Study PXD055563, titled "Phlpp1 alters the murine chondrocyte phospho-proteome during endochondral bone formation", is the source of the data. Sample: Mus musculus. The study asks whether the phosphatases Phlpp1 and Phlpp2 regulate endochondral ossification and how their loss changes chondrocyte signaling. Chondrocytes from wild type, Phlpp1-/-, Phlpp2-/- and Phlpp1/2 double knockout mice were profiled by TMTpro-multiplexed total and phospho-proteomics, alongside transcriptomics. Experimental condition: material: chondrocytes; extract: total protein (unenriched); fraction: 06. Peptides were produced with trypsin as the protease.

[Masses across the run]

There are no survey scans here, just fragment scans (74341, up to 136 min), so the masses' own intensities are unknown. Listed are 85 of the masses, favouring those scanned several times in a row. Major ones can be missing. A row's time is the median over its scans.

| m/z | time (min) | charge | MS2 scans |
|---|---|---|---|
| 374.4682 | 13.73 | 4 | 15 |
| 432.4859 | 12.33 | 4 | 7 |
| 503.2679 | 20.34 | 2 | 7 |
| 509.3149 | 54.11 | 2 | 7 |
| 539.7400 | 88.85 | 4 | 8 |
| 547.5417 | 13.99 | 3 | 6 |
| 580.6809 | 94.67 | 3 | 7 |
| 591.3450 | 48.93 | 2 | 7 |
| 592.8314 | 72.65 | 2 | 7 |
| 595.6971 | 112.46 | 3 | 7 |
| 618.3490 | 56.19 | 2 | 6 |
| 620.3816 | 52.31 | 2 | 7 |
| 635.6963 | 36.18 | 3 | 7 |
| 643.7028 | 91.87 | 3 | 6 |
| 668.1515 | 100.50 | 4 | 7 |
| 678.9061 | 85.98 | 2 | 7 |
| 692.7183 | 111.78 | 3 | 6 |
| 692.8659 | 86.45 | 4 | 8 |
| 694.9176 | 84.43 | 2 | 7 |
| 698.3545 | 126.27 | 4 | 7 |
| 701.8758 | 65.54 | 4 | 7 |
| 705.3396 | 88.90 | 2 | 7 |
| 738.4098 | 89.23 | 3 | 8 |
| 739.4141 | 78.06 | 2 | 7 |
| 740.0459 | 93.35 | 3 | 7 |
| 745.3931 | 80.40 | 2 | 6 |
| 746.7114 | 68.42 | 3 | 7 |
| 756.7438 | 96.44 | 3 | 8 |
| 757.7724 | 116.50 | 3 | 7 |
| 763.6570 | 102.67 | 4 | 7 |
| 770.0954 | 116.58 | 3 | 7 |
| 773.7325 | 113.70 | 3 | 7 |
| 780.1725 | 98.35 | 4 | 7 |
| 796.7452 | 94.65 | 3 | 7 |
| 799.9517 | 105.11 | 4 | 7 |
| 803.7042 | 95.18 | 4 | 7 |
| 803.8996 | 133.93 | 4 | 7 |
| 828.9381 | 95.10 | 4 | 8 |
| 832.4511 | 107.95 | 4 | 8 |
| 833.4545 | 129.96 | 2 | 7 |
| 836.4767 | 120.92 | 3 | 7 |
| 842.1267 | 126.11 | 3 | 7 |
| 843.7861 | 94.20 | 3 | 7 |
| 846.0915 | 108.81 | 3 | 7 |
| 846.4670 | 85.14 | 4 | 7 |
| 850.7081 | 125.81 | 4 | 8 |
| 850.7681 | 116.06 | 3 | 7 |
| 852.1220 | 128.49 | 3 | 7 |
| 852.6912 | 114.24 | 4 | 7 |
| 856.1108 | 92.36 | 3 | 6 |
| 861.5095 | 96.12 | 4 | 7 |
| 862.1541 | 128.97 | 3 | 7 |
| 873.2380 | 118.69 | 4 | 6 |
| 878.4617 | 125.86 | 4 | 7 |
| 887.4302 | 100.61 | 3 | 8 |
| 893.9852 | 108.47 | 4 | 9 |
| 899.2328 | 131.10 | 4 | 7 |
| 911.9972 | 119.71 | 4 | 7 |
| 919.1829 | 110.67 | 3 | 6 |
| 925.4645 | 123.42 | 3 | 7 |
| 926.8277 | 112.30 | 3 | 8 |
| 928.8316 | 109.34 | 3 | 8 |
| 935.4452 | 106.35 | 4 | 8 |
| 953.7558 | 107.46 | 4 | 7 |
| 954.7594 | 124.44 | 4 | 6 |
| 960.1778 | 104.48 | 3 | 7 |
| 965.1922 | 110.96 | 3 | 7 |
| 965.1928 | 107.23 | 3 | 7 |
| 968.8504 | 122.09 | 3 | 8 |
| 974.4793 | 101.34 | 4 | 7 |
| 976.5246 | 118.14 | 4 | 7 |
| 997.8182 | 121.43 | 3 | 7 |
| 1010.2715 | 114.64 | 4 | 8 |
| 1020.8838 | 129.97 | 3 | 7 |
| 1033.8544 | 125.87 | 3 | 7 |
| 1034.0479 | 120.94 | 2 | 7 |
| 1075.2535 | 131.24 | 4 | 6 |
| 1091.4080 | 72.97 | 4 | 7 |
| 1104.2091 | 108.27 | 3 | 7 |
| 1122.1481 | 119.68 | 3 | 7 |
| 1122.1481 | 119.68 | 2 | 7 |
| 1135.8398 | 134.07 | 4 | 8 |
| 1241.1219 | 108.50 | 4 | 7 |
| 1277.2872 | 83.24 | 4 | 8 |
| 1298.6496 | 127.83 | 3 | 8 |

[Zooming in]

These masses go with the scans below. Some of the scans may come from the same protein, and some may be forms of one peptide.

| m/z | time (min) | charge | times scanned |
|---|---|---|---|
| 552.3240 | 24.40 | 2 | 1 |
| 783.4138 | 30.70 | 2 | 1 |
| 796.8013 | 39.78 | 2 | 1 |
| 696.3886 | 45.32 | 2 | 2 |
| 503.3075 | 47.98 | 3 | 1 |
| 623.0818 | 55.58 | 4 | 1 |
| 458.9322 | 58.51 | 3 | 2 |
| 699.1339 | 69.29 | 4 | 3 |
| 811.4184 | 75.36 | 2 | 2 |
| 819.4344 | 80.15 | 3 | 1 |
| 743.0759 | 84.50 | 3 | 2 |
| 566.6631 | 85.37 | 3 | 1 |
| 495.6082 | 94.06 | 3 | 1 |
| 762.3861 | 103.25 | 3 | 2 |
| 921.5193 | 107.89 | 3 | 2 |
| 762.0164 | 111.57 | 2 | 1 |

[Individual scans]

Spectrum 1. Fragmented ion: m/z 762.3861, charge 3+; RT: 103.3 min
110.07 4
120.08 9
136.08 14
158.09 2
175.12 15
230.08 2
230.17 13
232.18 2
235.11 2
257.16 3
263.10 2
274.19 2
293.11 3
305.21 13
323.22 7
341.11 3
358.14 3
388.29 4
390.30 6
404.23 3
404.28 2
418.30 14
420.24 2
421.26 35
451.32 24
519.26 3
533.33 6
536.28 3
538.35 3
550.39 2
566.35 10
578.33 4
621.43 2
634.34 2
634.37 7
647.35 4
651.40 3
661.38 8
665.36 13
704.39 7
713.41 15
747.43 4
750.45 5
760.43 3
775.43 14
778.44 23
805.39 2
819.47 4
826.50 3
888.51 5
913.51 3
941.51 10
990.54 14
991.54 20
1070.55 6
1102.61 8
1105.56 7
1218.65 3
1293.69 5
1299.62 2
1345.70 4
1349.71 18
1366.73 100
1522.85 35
Interpreted peaks: 120.08 = imm(F); 136.08 = imm(Y); 305.21 = cleaved tag; 390.30 = a1+; 418.30 = b1+; 451.32 = y1+; 566.35 = y2+; 578.33 = b2+; 647.35 = b3-H2O+; 665.36 = b3+; 713.41 = y3+; 750.45 = a4+; 760.43 = b4-H2O+; 778.44 = b4+; 826.50 = y4+; 913.51 = a5+; 941.51 = b5+; 1070.55 = b6+; 1299.62 = b8+
Proposed sequence: [TMTpro]-LC[Carbamidomethyl]SLYENDC[Carbamidomethyl]IFDK[TMTpro] - 99%
Source protein: Serine/threonine-protein phosphatase 2A 55 kDa regulatory subunit B alpha isoform (Ppp2r2a, Q6P1F6) (or a close relative)

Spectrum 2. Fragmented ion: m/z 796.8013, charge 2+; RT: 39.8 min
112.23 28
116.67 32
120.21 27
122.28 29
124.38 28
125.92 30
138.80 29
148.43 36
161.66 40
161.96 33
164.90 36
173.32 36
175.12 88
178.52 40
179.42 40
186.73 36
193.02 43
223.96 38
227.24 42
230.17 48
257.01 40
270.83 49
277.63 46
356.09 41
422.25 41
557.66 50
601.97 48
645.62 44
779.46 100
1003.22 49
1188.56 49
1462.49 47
Interpreted peaks: no ion series assigned
Proposed sequence: no reliable match

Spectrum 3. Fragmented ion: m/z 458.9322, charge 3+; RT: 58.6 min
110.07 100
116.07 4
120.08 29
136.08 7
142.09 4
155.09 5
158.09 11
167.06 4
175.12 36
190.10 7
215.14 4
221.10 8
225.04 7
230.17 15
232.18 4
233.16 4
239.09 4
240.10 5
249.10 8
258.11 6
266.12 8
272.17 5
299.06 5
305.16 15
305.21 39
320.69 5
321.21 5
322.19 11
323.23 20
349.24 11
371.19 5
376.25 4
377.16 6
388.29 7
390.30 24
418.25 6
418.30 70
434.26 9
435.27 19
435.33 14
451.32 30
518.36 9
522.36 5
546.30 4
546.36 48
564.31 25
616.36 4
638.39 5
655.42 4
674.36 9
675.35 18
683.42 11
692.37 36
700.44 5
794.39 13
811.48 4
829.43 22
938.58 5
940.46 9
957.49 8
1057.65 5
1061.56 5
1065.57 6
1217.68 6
Interpreted peaks: 110.07 = imm(H); 120.08 = imm(F); 158.09 = y1-NH3+; 175.12 = y1+; 240.10 = QE-H2O internal; 258.11 = QE internal; 266.12 = QH internal; 305.16 = y2-NH3+; 305.21 = cleaved tag; 322.19 = y2+; 371.19 = QEL internal; 390.30 = a1+; 418.30 = b1+; 435.27 = y3+; 518.36 = a2+; 546.30 = y4-H2O+; 546.36 = b2+; 564.31 = y4+; 655.42 = a3+; 674.36 = y5-H2O+; 675.35 = y5-NH3+; 683.42 = b3+; 692.37 = y5+; 811.48 = b4+; 829.43 = y6+; 940.46 = y7-NH3+; 957.49 = y7+
Proposed sequence: [TMTpro]-LQHQELFR - 99%
Source protein: Ribosome biogenesis protein NOP53 (Nop53, Q8BK35)

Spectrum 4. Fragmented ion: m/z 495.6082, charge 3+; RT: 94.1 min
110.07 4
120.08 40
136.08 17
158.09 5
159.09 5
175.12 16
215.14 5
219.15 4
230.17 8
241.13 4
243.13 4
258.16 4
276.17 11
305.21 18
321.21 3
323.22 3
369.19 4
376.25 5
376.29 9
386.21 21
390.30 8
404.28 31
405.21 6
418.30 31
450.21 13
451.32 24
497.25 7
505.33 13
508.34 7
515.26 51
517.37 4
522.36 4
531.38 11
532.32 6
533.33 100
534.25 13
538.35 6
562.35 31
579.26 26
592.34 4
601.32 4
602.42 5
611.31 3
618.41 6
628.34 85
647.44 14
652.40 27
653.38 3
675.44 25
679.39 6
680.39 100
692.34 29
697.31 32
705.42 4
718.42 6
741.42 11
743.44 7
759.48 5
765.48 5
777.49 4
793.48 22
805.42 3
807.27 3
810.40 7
Interpreted peaks: 120.08 = imm(F); 158.09 = y1-NH3+; 175.12 = y1+; 215.14 = LE-CO internal; 243.13 = LE internal; 258.16 = y2-CH4SO+; 305.21 = cleaved tag; 376.29 = a1+; 386.21 = y3-CH4SO+; 404.28 = b1+; 450.21 = y3+; 505.33 = a2+; 515.26 = y4-CH4SO+; 533.33 = b2+; 579.26 = y4+; 628.34 = y5-CH4SO+; 652.40 = a3+; 680.39 = b3+; 692.34 = y5+; 741.42 = y6-CH4SO+; 765.48 = a4+; 793.48 = b4+; 805.42 = y6+
Proposed sequence: [TMTpro]-VEFILEQM[Oxidation]R - 99%
Source protein: 26S proteasome non-ATPase regulatory subunit 12 (Psmd12, Q9D8W5)

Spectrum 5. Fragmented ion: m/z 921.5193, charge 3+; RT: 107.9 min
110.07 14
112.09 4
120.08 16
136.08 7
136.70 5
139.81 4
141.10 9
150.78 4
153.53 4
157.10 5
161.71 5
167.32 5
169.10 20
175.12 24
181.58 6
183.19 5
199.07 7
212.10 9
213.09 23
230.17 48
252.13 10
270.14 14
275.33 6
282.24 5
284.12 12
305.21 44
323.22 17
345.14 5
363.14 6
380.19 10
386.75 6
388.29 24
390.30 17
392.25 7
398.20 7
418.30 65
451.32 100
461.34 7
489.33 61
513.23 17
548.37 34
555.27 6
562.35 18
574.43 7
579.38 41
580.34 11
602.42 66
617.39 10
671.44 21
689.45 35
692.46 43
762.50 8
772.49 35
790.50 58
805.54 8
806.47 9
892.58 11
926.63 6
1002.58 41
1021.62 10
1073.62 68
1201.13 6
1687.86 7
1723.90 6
Interpreted peaks: 141.10 = AP-CO internal; 157.10 = GV internal; 169.10 = AP internal; 213.09 = PD internal; 252.13 = PAT-H2O internal; 270.14 = PAT internal; 284.12 = PDA internal; 305.21 = cleaved tag; 345.14 = TQD internal; 390.30 = a1+; 398.20 = PATQ internal; 418.30 = b1+; 451.32 = y1+; 461.34 = a2+; 489.33 = b2+; 513.23 = PATQD internal; 562.35 = y2-NH3+; 574.43 = a3+; 579.38 = y2+; 602.42 = b3+; 671.44 = b4-H2O+; 689.45 = b4+; 692.46 = y3+; 762.50 = a5+; 772.49 = b5-H2O+; 790.50 = b5+; 805.54 = y4+; 892.58 = y5+; 1002.58 = b7+; 1021.62 = y6+; 1073.62 = b8+
Proposed sequence: [TMTpro]-LAISTPDAPATQDGVESLLQK[TMTpro] - 99%
Source protein: N(6)-adenosine-methyltransferase catalytic subunit METTL3 (Mettl3, Q8C3P7)

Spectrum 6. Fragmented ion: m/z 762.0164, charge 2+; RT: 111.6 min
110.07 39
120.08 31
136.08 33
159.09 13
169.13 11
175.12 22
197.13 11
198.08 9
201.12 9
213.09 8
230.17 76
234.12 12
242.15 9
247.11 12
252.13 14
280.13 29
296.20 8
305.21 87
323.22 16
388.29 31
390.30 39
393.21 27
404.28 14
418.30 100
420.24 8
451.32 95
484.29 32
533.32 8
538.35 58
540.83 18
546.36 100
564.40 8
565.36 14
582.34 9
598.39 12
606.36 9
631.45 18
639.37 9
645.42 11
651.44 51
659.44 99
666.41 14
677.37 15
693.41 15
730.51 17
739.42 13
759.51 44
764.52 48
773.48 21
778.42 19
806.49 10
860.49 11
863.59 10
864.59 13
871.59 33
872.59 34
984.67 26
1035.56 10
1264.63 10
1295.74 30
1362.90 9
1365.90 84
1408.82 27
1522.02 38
Interpreted peaks: 305.21 = cleaved tag; 390.30 = a1+; 418.30 = b1+; 451.32 = y1+; 538.35 = y2+; 546.36 = b2+; 631.45 = a3+; 651.44 = y3+; 659.44 = b3+; 764.52 = y4+; 863.59 = y5+; 864.59 = y5+ isotope; 871.59 = b5+; 872.59 = b5+ isotope; 984.67 = b6+; 1522.02 = prec+
Proposed sequence: [TMTpro]-LQLVLLSK[TMTpro] picked at isotope +1 - 99%
Source protein: Protein O-glucosyltransferase 3 (Poglut3, G5E897)

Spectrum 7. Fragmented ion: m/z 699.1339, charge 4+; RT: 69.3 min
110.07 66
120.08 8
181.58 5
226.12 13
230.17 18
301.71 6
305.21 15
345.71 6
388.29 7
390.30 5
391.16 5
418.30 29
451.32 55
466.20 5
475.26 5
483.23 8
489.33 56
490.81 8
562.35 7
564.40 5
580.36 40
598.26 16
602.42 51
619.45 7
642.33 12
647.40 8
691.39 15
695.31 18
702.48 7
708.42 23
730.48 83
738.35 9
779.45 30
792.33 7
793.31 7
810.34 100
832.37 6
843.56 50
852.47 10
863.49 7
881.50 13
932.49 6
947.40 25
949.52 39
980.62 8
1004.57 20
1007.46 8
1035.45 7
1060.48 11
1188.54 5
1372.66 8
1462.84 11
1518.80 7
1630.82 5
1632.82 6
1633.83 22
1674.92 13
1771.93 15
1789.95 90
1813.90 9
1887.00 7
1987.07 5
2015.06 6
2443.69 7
Interpreted peaks: 110.07 = imm(H); 226.12 = PQ internal; 305.21 = cleaved tag; 345.71 = y3-H2O++; 390.30 = a1+; 418.30 = b1+; 451.32 = y1+; 483.23 = PDRN internal; 489.33 = b2+; 490.81 = b6++; 562.35 = y2-H2O+; 580.36 = y2+; 602.42 = b3+; 691.39 = y3-NH3+; 695.31 = PDRNPD internal; 702.48 = a4+; 708.42 = y3+; 730.48 = b4+; 779.45 = y4+; 843.56 = b5+; 980.62 = b6+; 1004.57 = y6+; 1462.84 = b10+; 1674.92 = b12+; 1771.93 = b13-H2O+; 1789.95 = b13+; 1813.90 = y13+; 1887.00 = b14+; 1987.07 = a15+; 2015.06 = b15+
Proposed sequence: [TMTpro]-LALQLHPDRNPDDPQAQEK[TMTpro] - 99%
Source protein: DnaJ homolog subfamily B member 11 (Dnajb11, Q99KV1)

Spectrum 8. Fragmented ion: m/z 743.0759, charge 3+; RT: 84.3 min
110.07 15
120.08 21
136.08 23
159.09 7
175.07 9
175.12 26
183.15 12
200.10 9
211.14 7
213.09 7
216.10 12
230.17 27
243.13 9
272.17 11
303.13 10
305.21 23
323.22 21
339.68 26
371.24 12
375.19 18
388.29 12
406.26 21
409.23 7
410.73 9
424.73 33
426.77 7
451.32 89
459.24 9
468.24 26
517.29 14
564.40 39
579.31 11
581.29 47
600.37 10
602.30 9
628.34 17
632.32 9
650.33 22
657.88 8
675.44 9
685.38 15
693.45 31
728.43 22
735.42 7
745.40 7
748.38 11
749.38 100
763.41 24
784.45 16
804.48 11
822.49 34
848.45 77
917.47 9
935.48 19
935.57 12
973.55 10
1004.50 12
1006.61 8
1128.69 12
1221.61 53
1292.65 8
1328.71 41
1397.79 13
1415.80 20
Interpreted peaks: 175.07 = SS internal; 200.10 = QA internal; 216.10 = SQ internal; 243.13 = IE internal; 303.13 = SSQ internal; 305.21 = cleaved tag; 451.32 = y1+; 517.29 = y12+++; 564.40 = y2+; 581.29 = b2+; 675.44 = y3-H2O+; 685.38 = b4-CH4SO+; 693.45 = y3+; 749.38 = b4+; 784.45 = b5-CH4SO+; 804.48 = y4-H2O+; 822.49 = y4+; 848.45 = b5+; 917.47 = b6-H2O+; 935.48 = b6+; 935.57 = y5+; 1004.50 = b7-H2O+; 1006.61 = y6+; 1221.61 = b9+; 1292.65 = b10+
Proposed sequence: [TMTpro]-M[Oxidation]EPAVSSQAAIEELK[TMTpro] - 99%
Source protein: SH3 domain-containing kinase-binding protein 1 (Sh3kbp1, Q8R550)

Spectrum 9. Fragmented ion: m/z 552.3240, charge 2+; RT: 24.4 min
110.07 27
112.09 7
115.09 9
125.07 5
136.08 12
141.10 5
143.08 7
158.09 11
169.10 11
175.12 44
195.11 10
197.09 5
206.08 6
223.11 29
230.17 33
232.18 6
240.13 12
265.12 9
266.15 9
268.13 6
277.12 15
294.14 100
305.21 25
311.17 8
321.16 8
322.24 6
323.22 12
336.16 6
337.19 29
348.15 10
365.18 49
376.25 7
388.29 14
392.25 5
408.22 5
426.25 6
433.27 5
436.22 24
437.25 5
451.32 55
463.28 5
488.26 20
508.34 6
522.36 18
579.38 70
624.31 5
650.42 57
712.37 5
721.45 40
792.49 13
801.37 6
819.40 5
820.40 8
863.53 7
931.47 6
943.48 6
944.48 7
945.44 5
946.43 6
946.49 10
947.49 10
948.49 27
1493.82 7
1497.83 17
Interpreted peaks: no ion series assigned
Proposed sequence: no peptide assigned

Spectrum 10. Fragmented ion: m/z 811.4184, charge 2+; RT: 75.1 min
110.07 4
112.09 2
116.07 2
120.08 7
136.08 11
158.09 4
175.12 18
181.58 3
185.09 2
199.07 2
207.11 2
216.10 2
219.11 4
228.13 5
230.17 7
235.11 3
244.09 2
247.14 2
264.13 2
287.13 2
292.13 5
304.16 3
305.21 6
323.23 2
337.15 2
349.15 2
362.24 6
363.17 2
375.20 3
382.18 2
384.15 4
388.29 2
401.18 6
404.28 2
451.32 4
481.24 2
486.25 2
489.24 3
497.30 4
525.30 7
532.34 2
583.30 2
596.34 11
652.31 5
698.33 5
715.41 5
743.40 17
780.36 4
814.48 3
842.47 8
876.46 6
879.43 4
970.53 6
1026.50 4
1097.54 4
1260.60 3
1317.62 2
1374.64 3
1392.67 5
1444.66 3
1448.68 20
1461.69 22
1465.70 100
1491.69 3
Interpreted peaks: 112.09 = imm(R-NH3); 120.08 = imm(F); 136.08 = imm(Y); 158.09 = y1-NH3+; 175.12 = y1+; 287.13 = y2-NH3+; 304.16 = y2+; 305.21 = cleaved tag; 349.15 = YAN internal; 362.24 = b1+; 363.17 = QYA internal; 375.20 = FVQ internal; 382.18 = y6-NH3++; 401.18 = y3-NH3+; 481.24 = YAFV internal; 489.24 = y4+; 497.30 = a2+; 525.30 = b2+; 596.34 = b3+; 652.31 = y5+; 715.41 = a4+; 743.40 = b4+; 780.36 = y6+; 814.48 = a5+; 842.47 = b5+; 879.43 = y7+; 970.53 = b6+; 1026.50 = y8+; 1097.54 = y9+; 1260.60 = y10+
Proposed sequence: [TMTpro]-GYAFVQYANER - 99%
Source protein: RNA-binding protein Raly (Raly, Q64012)

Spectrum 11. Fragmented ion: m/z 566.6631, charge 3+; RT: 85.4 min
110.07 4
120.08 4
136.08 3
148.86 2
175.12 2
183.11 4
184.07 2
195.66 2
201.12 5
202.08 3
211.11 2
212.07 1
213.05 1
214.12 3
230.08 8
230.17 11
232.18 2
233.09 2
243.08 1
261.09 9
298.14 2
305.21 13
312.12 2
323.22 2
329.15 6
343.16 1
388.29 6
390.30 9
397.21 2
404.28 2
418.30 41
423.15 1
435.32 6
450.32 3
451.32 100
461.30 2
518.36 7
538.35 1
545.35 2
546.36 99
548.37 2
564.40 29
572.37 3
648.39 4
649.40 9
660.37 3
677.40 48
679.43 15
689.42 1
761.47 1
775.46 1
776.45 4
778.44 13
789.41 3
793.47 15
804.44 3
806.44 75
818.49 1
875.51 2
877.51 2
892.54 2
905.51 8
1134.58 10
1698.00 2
Interpreted peaks: 202.08 = ND-CO internal; 214.12 = VN internal; 230.08 = ND internal; 233.09 = ME-CO internal; 243.08 = ME-H2O internal; 261.09 = ME internal; 305.21 = cleaved tag; 329.15 = VND internal; 343.16 = EVN internal; 390.30 = a1+; 418.30 = b1+; 451.32 = y1+; 518.36 = a2+; 546.36 = b2+; 564.40 = y2+; 649.40 = a3+; 660.37 = b3-NH3+; 677.40 = b3+; 679.43 = y3+; 775.46 = y4-H2O+; 776.45 = y4-NH3+; 778.44 = a4+; 789.41 = b4-NH3+; 793.47 = y4+; 806.44 = b4+; 875.51 = y5-NH3+; 877.51 = a5+; 892.54 = y5+; 905.51 = b5+; 1134.58 = b7+
Proposed sequence: [TMTpro]-LQMEVNDIK[TMTpro] - 99%
Source protein: SH3 domain-containing kinase-binding protein 1 (Sh3kbp1, Q8R550)

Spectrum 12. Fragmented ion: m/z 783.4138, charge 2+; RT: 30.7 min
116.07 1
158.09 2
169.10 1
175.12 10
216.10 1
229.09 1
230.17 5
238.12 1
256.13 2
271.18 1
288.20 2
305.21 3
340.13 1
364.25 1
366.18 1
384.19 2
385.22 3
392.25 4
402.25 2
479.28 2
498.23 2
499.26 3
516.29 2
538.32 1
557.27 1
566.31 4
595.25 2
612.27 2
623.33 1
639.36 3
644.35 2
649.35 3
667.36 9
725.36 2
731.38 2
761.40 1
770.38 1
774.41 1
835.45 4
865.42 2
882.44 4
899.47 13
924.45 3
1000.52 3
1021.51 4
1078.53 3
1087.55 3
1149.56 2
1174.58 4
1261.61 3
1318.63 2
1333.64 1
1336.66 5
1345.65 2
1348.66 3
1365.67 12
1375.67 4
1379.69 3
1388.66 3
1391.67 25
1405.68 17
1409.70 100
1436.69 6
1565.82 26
Interpreted peaks: 158.09 = y1-NH3+; 175.12 = y1+; 238.12 = PAS-H2O internal; 256.13 = PAS internal; 271.18 = y2-NH3+; 288.20 = y2+; 305.21 = cleaved tag; 364.25 = a1+; 384.19 = PASQ internal; 385.22 = y3-NH3+; 392.25 = b1+; 402.25 = y3+; 479.28 = b2+; 498.23 = PASQN internal; 499.26 = y4-NH3+; 516.29 = y4+; 538.32 = a3+; 566.31 = b3+; 612.27 = PASQNN internal; 639.36 = a4+; 644.35 = y5+; 649.35 = b4-H2O+; 667.36 = b4+; 731.38 = y6+; 774.41 = prec-H2O++; 835.45 = b6+; 882.44 = y8-NH3+; 899.47 = y8+; 1000.52 = y9+; 1087.55 = y10+; 1174.58 = y11+; 1565.82 = prec+
Proposed sequence: [TMTpro]-SSSTPASQNNLR - 99%
Source protein: ADP-ribosylation factor-like protein 2-binding protein (Arl2bp, Q9D385)

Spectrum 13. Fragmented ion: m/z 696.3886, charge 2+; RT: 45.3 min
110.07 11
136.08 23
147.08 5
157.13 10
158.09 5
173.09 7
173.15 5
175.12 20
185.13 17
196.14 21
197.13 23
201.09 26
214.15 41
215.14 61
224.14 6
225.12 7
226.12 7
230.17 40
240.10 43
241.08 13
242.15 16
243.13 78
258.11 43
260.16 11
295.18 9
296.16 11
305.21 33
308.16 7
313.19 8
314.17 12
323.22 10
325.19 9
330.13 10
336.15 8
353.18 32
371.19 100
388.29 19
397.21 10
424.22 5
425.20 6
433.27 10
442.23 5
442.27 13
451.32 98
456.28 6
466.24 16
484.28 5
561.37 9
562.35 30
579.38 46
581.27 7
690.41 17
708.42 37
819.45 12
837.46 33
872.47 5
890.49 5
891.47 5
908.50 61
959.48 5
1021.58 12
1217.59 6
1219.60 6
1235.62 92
Interpreted peaks: 157.13 = IA-CO internal; 173.09 = AE-CO internal; 185.13 = IA internal; 201.09 = AE internal; 214.15 = QI-CO internal; 215.14 = a2+; 225.12 = b2-H2O+; 240.10 = EQ-H2O internal; 242.15 = QI internal; 243.13 = b2+; 258.11 = EQ internal; 296.16 = IAE-H2O internal; 305.21 = cleaved tag; 313.19 = QIA internal; 314.17 = IAE internal; 330.13 = AEE internal; 353.18 = b3-H2O+; 371.19 = b3+; 442.23 = EQIA internal; 451.32 = y1+; 456.28 = a4+; 484.28 = b4+; 561.37 = y2-H2O+; 562.35 = y2-NH3+; 579.38 = y2+; 690.41 = y3-H2O+; 708.42 = y3+; 819.45 = y4-H2O+; 837.46 = y4+; 890.49 = y5-H2O+; 891.47 = y5-NH3+; 908.50 = y5+; 1021.58 = y6+
Proposed sequence: LEQIAEEQK[TMTpro] - 99%
Source protein: RNA-binding protein Raly (Raly, Q64012)

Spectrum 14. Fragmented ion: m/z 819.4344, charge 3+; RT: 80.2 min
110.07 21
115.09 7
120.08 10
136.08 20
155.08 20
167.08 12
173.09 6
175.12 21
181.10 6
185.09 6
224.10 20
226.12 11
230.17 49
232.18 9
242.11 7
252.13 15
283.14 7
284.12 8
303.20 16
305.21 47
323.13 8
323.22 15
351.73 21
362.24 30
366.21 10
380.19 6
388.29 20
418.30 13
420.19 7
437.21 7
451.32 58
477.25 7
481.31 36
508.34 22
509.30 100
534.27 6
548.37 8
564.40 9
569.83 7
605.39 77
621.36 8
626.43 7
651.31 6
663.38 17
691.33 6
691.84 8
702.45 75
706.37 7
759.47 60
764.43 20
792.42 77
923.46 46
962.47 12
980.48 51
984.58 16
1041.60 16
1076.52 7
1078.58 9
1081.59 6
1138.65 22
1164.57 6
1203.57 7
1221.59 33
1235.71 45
Interpreted peaks: 120.08 = imm(F); 155.08 = PG internal; 167.08 = PS-H2O internal; 185.09 = PS internal; 224.10 = GPS-H2O internal; 226.12 = PQ internal; 242.11 = GPS internal; 252.13 = GPP internal; 283.14 = GPQ internal; 284.12 = PGE internal; 303.20 = y3++; 305.21 = cleaved tag; 351.73 = y4++; 362.24 = b1+; 380.19 = PGPQ internal; 437.21 = PGPQG internal; 451.32 = y1+; 477.25 = PPGPQ internal; 481.31 = a2+; 508.34 = y2+; 509.30 = b2+; 534.27 = PPGPQG internal; 569.83 = y9++; 605.39 = y3+; 663.38 = b4+; 702.45 = y4+; 759.47 = y5+; 764.43 = a5+; 792.42 = b5+; 923.46 = b6+; 962.47 = b7-H2O+; 980.48 = b7+; 984.58 = y7+; 1041.60 = y8+; 1138.65 = y9+; 1164.57 = b9+; 1203.57 = b10-H2O+; 1221.59 = b10+; 1235.71 = y10+
Proposed sequence: [TMTpro]-GFPGEMGPSGPPGPQGPPGK[TMTpro] - 99%
Source protein: Collagen alpha-1(X) chain (Col10a1, Q05306)

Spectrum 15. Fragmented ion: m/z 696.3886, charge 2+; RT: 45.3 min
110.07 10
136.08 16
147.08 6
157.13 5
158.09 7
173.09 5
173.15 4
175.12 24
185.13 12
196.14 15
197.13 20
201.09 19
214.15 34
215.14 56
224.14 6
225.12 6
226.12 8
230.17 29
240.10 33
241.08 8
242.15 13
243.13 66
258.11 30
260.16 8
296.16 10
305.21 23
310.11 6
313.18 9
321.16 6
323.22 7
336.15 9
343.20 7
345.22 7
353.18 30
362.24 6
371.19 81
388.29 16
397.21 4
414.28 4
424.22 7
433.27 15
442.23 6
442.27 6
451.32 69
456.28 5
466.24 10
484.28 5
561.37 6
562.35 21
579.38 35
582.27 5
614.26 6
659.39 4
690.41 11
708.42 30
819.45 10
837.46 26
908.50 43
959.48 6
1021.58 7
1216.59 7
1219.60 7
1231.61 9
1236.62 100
The same precursor as scan 13 and at about the same time. The peaks in common include that scan's b3+, b4+, y1+, y2+, y3+, y4+, y5+ and y6+.
Interpreted peaks: 157.13 = IA-CO internal; 173.09 = AE-CO internal; 185.13 = IA internal; 201.09 = AE internal; 214.15 = QI-CO internal; 215.14 = a2+; 225.12 = b2-H2O+; 240.10 = EQ-H2O internal; 242.15 = QI internal; 243.13 = b2+; 258.11 = EQ internal; 305.21 = cleaved tag; 313.18 = QIA internal; 343.20 = a3+; 353.18 = b3-H2O+; 371.19 = b3+; 442.23 = EQIA internal; 451.32 = y1+; 456.28 = a4+; 484.28 = b4+; 561.37 = y2-H2O+; 562.35 = y2-NH3+; 579.38 = y2+; 690.41 = y3-H2O+; 708.42 = y3+; 819.45 = y4-H2O+; 837.46 = y4+; 908.50 = y5+; 1021.58 = y6+
Proposed sequence: LEQIAEEQK[TMTpro] - 99%
Source protein: RNA-binding protein Raly (Raly, Q64012)

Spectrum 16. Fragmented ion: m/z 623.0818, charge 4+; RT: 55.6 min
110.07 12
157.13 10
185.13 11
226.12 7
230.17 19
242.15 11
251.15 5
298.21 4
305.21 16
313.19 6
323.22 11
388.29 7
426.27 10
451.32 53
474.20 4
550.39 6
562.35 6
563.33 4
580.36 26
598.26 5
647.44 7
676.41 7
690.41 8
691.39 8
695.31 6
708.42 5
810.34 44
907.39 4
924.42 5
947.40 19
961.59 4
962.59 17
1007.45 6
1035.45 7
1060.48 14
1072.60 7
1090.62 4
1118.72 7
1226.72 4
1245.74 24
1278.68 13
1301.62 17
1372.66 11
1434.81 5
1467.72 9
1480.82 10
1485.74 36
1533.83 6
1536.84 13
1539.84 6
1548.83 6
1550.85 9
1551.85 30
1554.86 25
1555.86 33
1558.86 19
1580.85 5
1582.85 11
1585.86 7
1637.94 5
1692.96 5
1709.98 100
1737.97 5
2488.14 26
Relative to scan 7, the neutral mass is about 304.21 Da lighter. The peaks in common include scan 7's y1+, y2+ and y3+. Shifted by that mass: that scan's b2+ to 185.13, b3+ to 298.21, b4+ to 426.27, b6+ to 676.41, b13+ to 1485.74.
Interpreted peaks: 110.07 = imm(H); 157.13 = a2+; 185.13 = b2+; 298.21 = b3+; 305.21 = cleaved tag; 313.19 = ALQ internal; 426.27 = b4+; 451.32 = y1+; 562.35 = y2-H2O+; 563.33 = y2-NH3+; 580.36 = y2+; 676.41 = b6+; 690.41 = y3-H2O+; 691.39 = y3-NH3+; 695.31 = PDRNPD internal; 708.42 = y3+; 1485.74 = b13+
Proposed sequence: LALQLHPDRNPDDPQAQEK[TMTpro] - 90%
Source protein: DnaJ homolog subfamily B member 11 (Dnajb11, Q99KV1)

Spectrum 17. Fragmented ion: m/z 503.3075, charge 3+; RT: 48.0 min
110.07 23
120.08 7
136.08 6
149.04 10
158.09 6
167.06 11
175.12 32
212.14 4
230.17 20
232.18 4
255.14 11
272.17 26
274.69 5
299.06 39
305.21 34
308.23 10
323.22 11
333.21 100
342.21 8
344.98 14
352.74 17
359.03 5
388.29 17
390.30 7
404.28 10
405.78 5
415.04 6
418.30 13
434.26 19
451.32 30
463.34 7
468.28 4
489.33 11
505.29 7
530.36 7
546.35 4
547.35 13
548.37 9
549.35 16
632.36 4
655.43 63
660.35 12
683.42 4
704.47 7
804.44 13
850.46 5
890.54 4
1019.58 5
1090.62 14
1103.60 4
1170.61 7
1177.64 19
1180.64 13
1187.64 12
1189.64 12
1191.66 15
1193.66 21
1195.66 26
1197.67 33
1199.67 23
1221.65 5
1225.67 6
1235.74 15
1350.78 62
Interpreted peaks: 158.09 = y1-NH3+; 175.12 = y1+; 255.14 = y2-NH3+; 272.17 = y2+; 305.21 = cleaved tag; 352.74 = y3++; 390.30 = a1+; 418.30 = b1+; 489.33 = b2+; 704.47 = y3+; 804.44 = b5+; 890.54 = y5+; 1019.58 = y6+; 1090.62 = y7+
Proposed sequence: [TMTpro]-LAEADK[TMTpro]PR - 99%
Source protein: Ribosome biogenesis protein NOP53 (Nop53, Q8BK35)

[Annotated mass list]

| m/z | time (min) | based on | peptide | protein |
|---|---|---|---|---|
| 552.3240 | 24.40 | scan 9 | not assigned | - |
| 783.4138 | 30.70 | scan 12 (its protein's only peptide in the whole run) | [TMTpro]-SSSTPASQNNLR | Arl2bp (rests on one peptide) |
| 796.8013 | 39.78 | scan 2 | not assigned | - |
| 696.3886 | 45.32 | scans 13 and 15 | LEQIAEEQK[TMTpro] | Raly |
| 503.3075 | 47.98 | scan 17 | [TMTpro]-LAEADK[TMTpro]PR | Nop53 |
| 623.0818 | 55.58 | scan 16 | LALQLHPDRNPDDPQAQEK[TMTpro] | Dnajb11 |
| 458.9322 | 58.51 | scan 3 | [TMTpro]-LQHQELFR | Nop53 |
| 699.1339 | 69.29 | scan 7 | [TMTpro]-LALQLHPDRNPDDPQAQEK[TMTpro] | Dnajb11 |
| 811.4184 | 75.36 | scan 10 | [TMTpro]-GYAFVQYANER | Raly |
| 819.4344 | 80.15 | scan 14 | [TMTpro]-GFPGEMGPSGPPGPQGPPGK[TMTpro] | Col10a1 |
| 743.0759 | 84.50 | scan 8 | [TMTpro]-M[Oxidation]EPAVSSQAAIEELK[TMTpro] | Sh3kbp1 |
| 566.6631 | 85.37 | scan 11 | [TMTpro]-LQMEVNDIK[TMTpro] | Sh3kbp1 |
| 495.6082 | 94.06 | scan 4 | [TMTpro]-VEFILEQM[Oxidation]R | Psmd12 |
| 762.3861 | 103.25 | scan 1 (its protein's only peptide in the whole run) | [TMTpro]-LC[Carbamidomethyl]SLYENDC[Carbamidomethyl]IFDK[TMTpro] | Ppp2r2a (or a close relative) (rests on one peptide) |
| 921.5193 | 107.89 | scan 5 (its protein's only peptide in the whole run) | [TMTpro]-LAISTPDAPATQDGVESLLQK[TMTpro] | Mettl3 (rests on one peptide) |
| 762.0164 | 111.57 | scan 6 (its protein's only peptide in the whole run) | [TMTpro]-LQLVLLSK[TMTpro] picked at isotope +1 | Poglut3 (rests on one peptide) |

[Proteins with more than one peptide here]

- Scans 3 and 17: 2 peptides of Ribosome biogenesis protein NOP53 (Nop53, Q8BK35). These scans cover residues 369-376 and 403-410 of its 484 residues.
- Scans 8 and 11: 2 peptides of SH3 domain-containing kinase-binding protein 1 (Sh3kbp1, Q8R550). These scans cover residues 643-657 and 695-703 of its 709 residues.
- Scans 10, 13 and 15: 2 peptides of RNA-binding protein Raly (Raly, Q64012). These scans cover residues 56-66 and 208-216 of its 312 residues.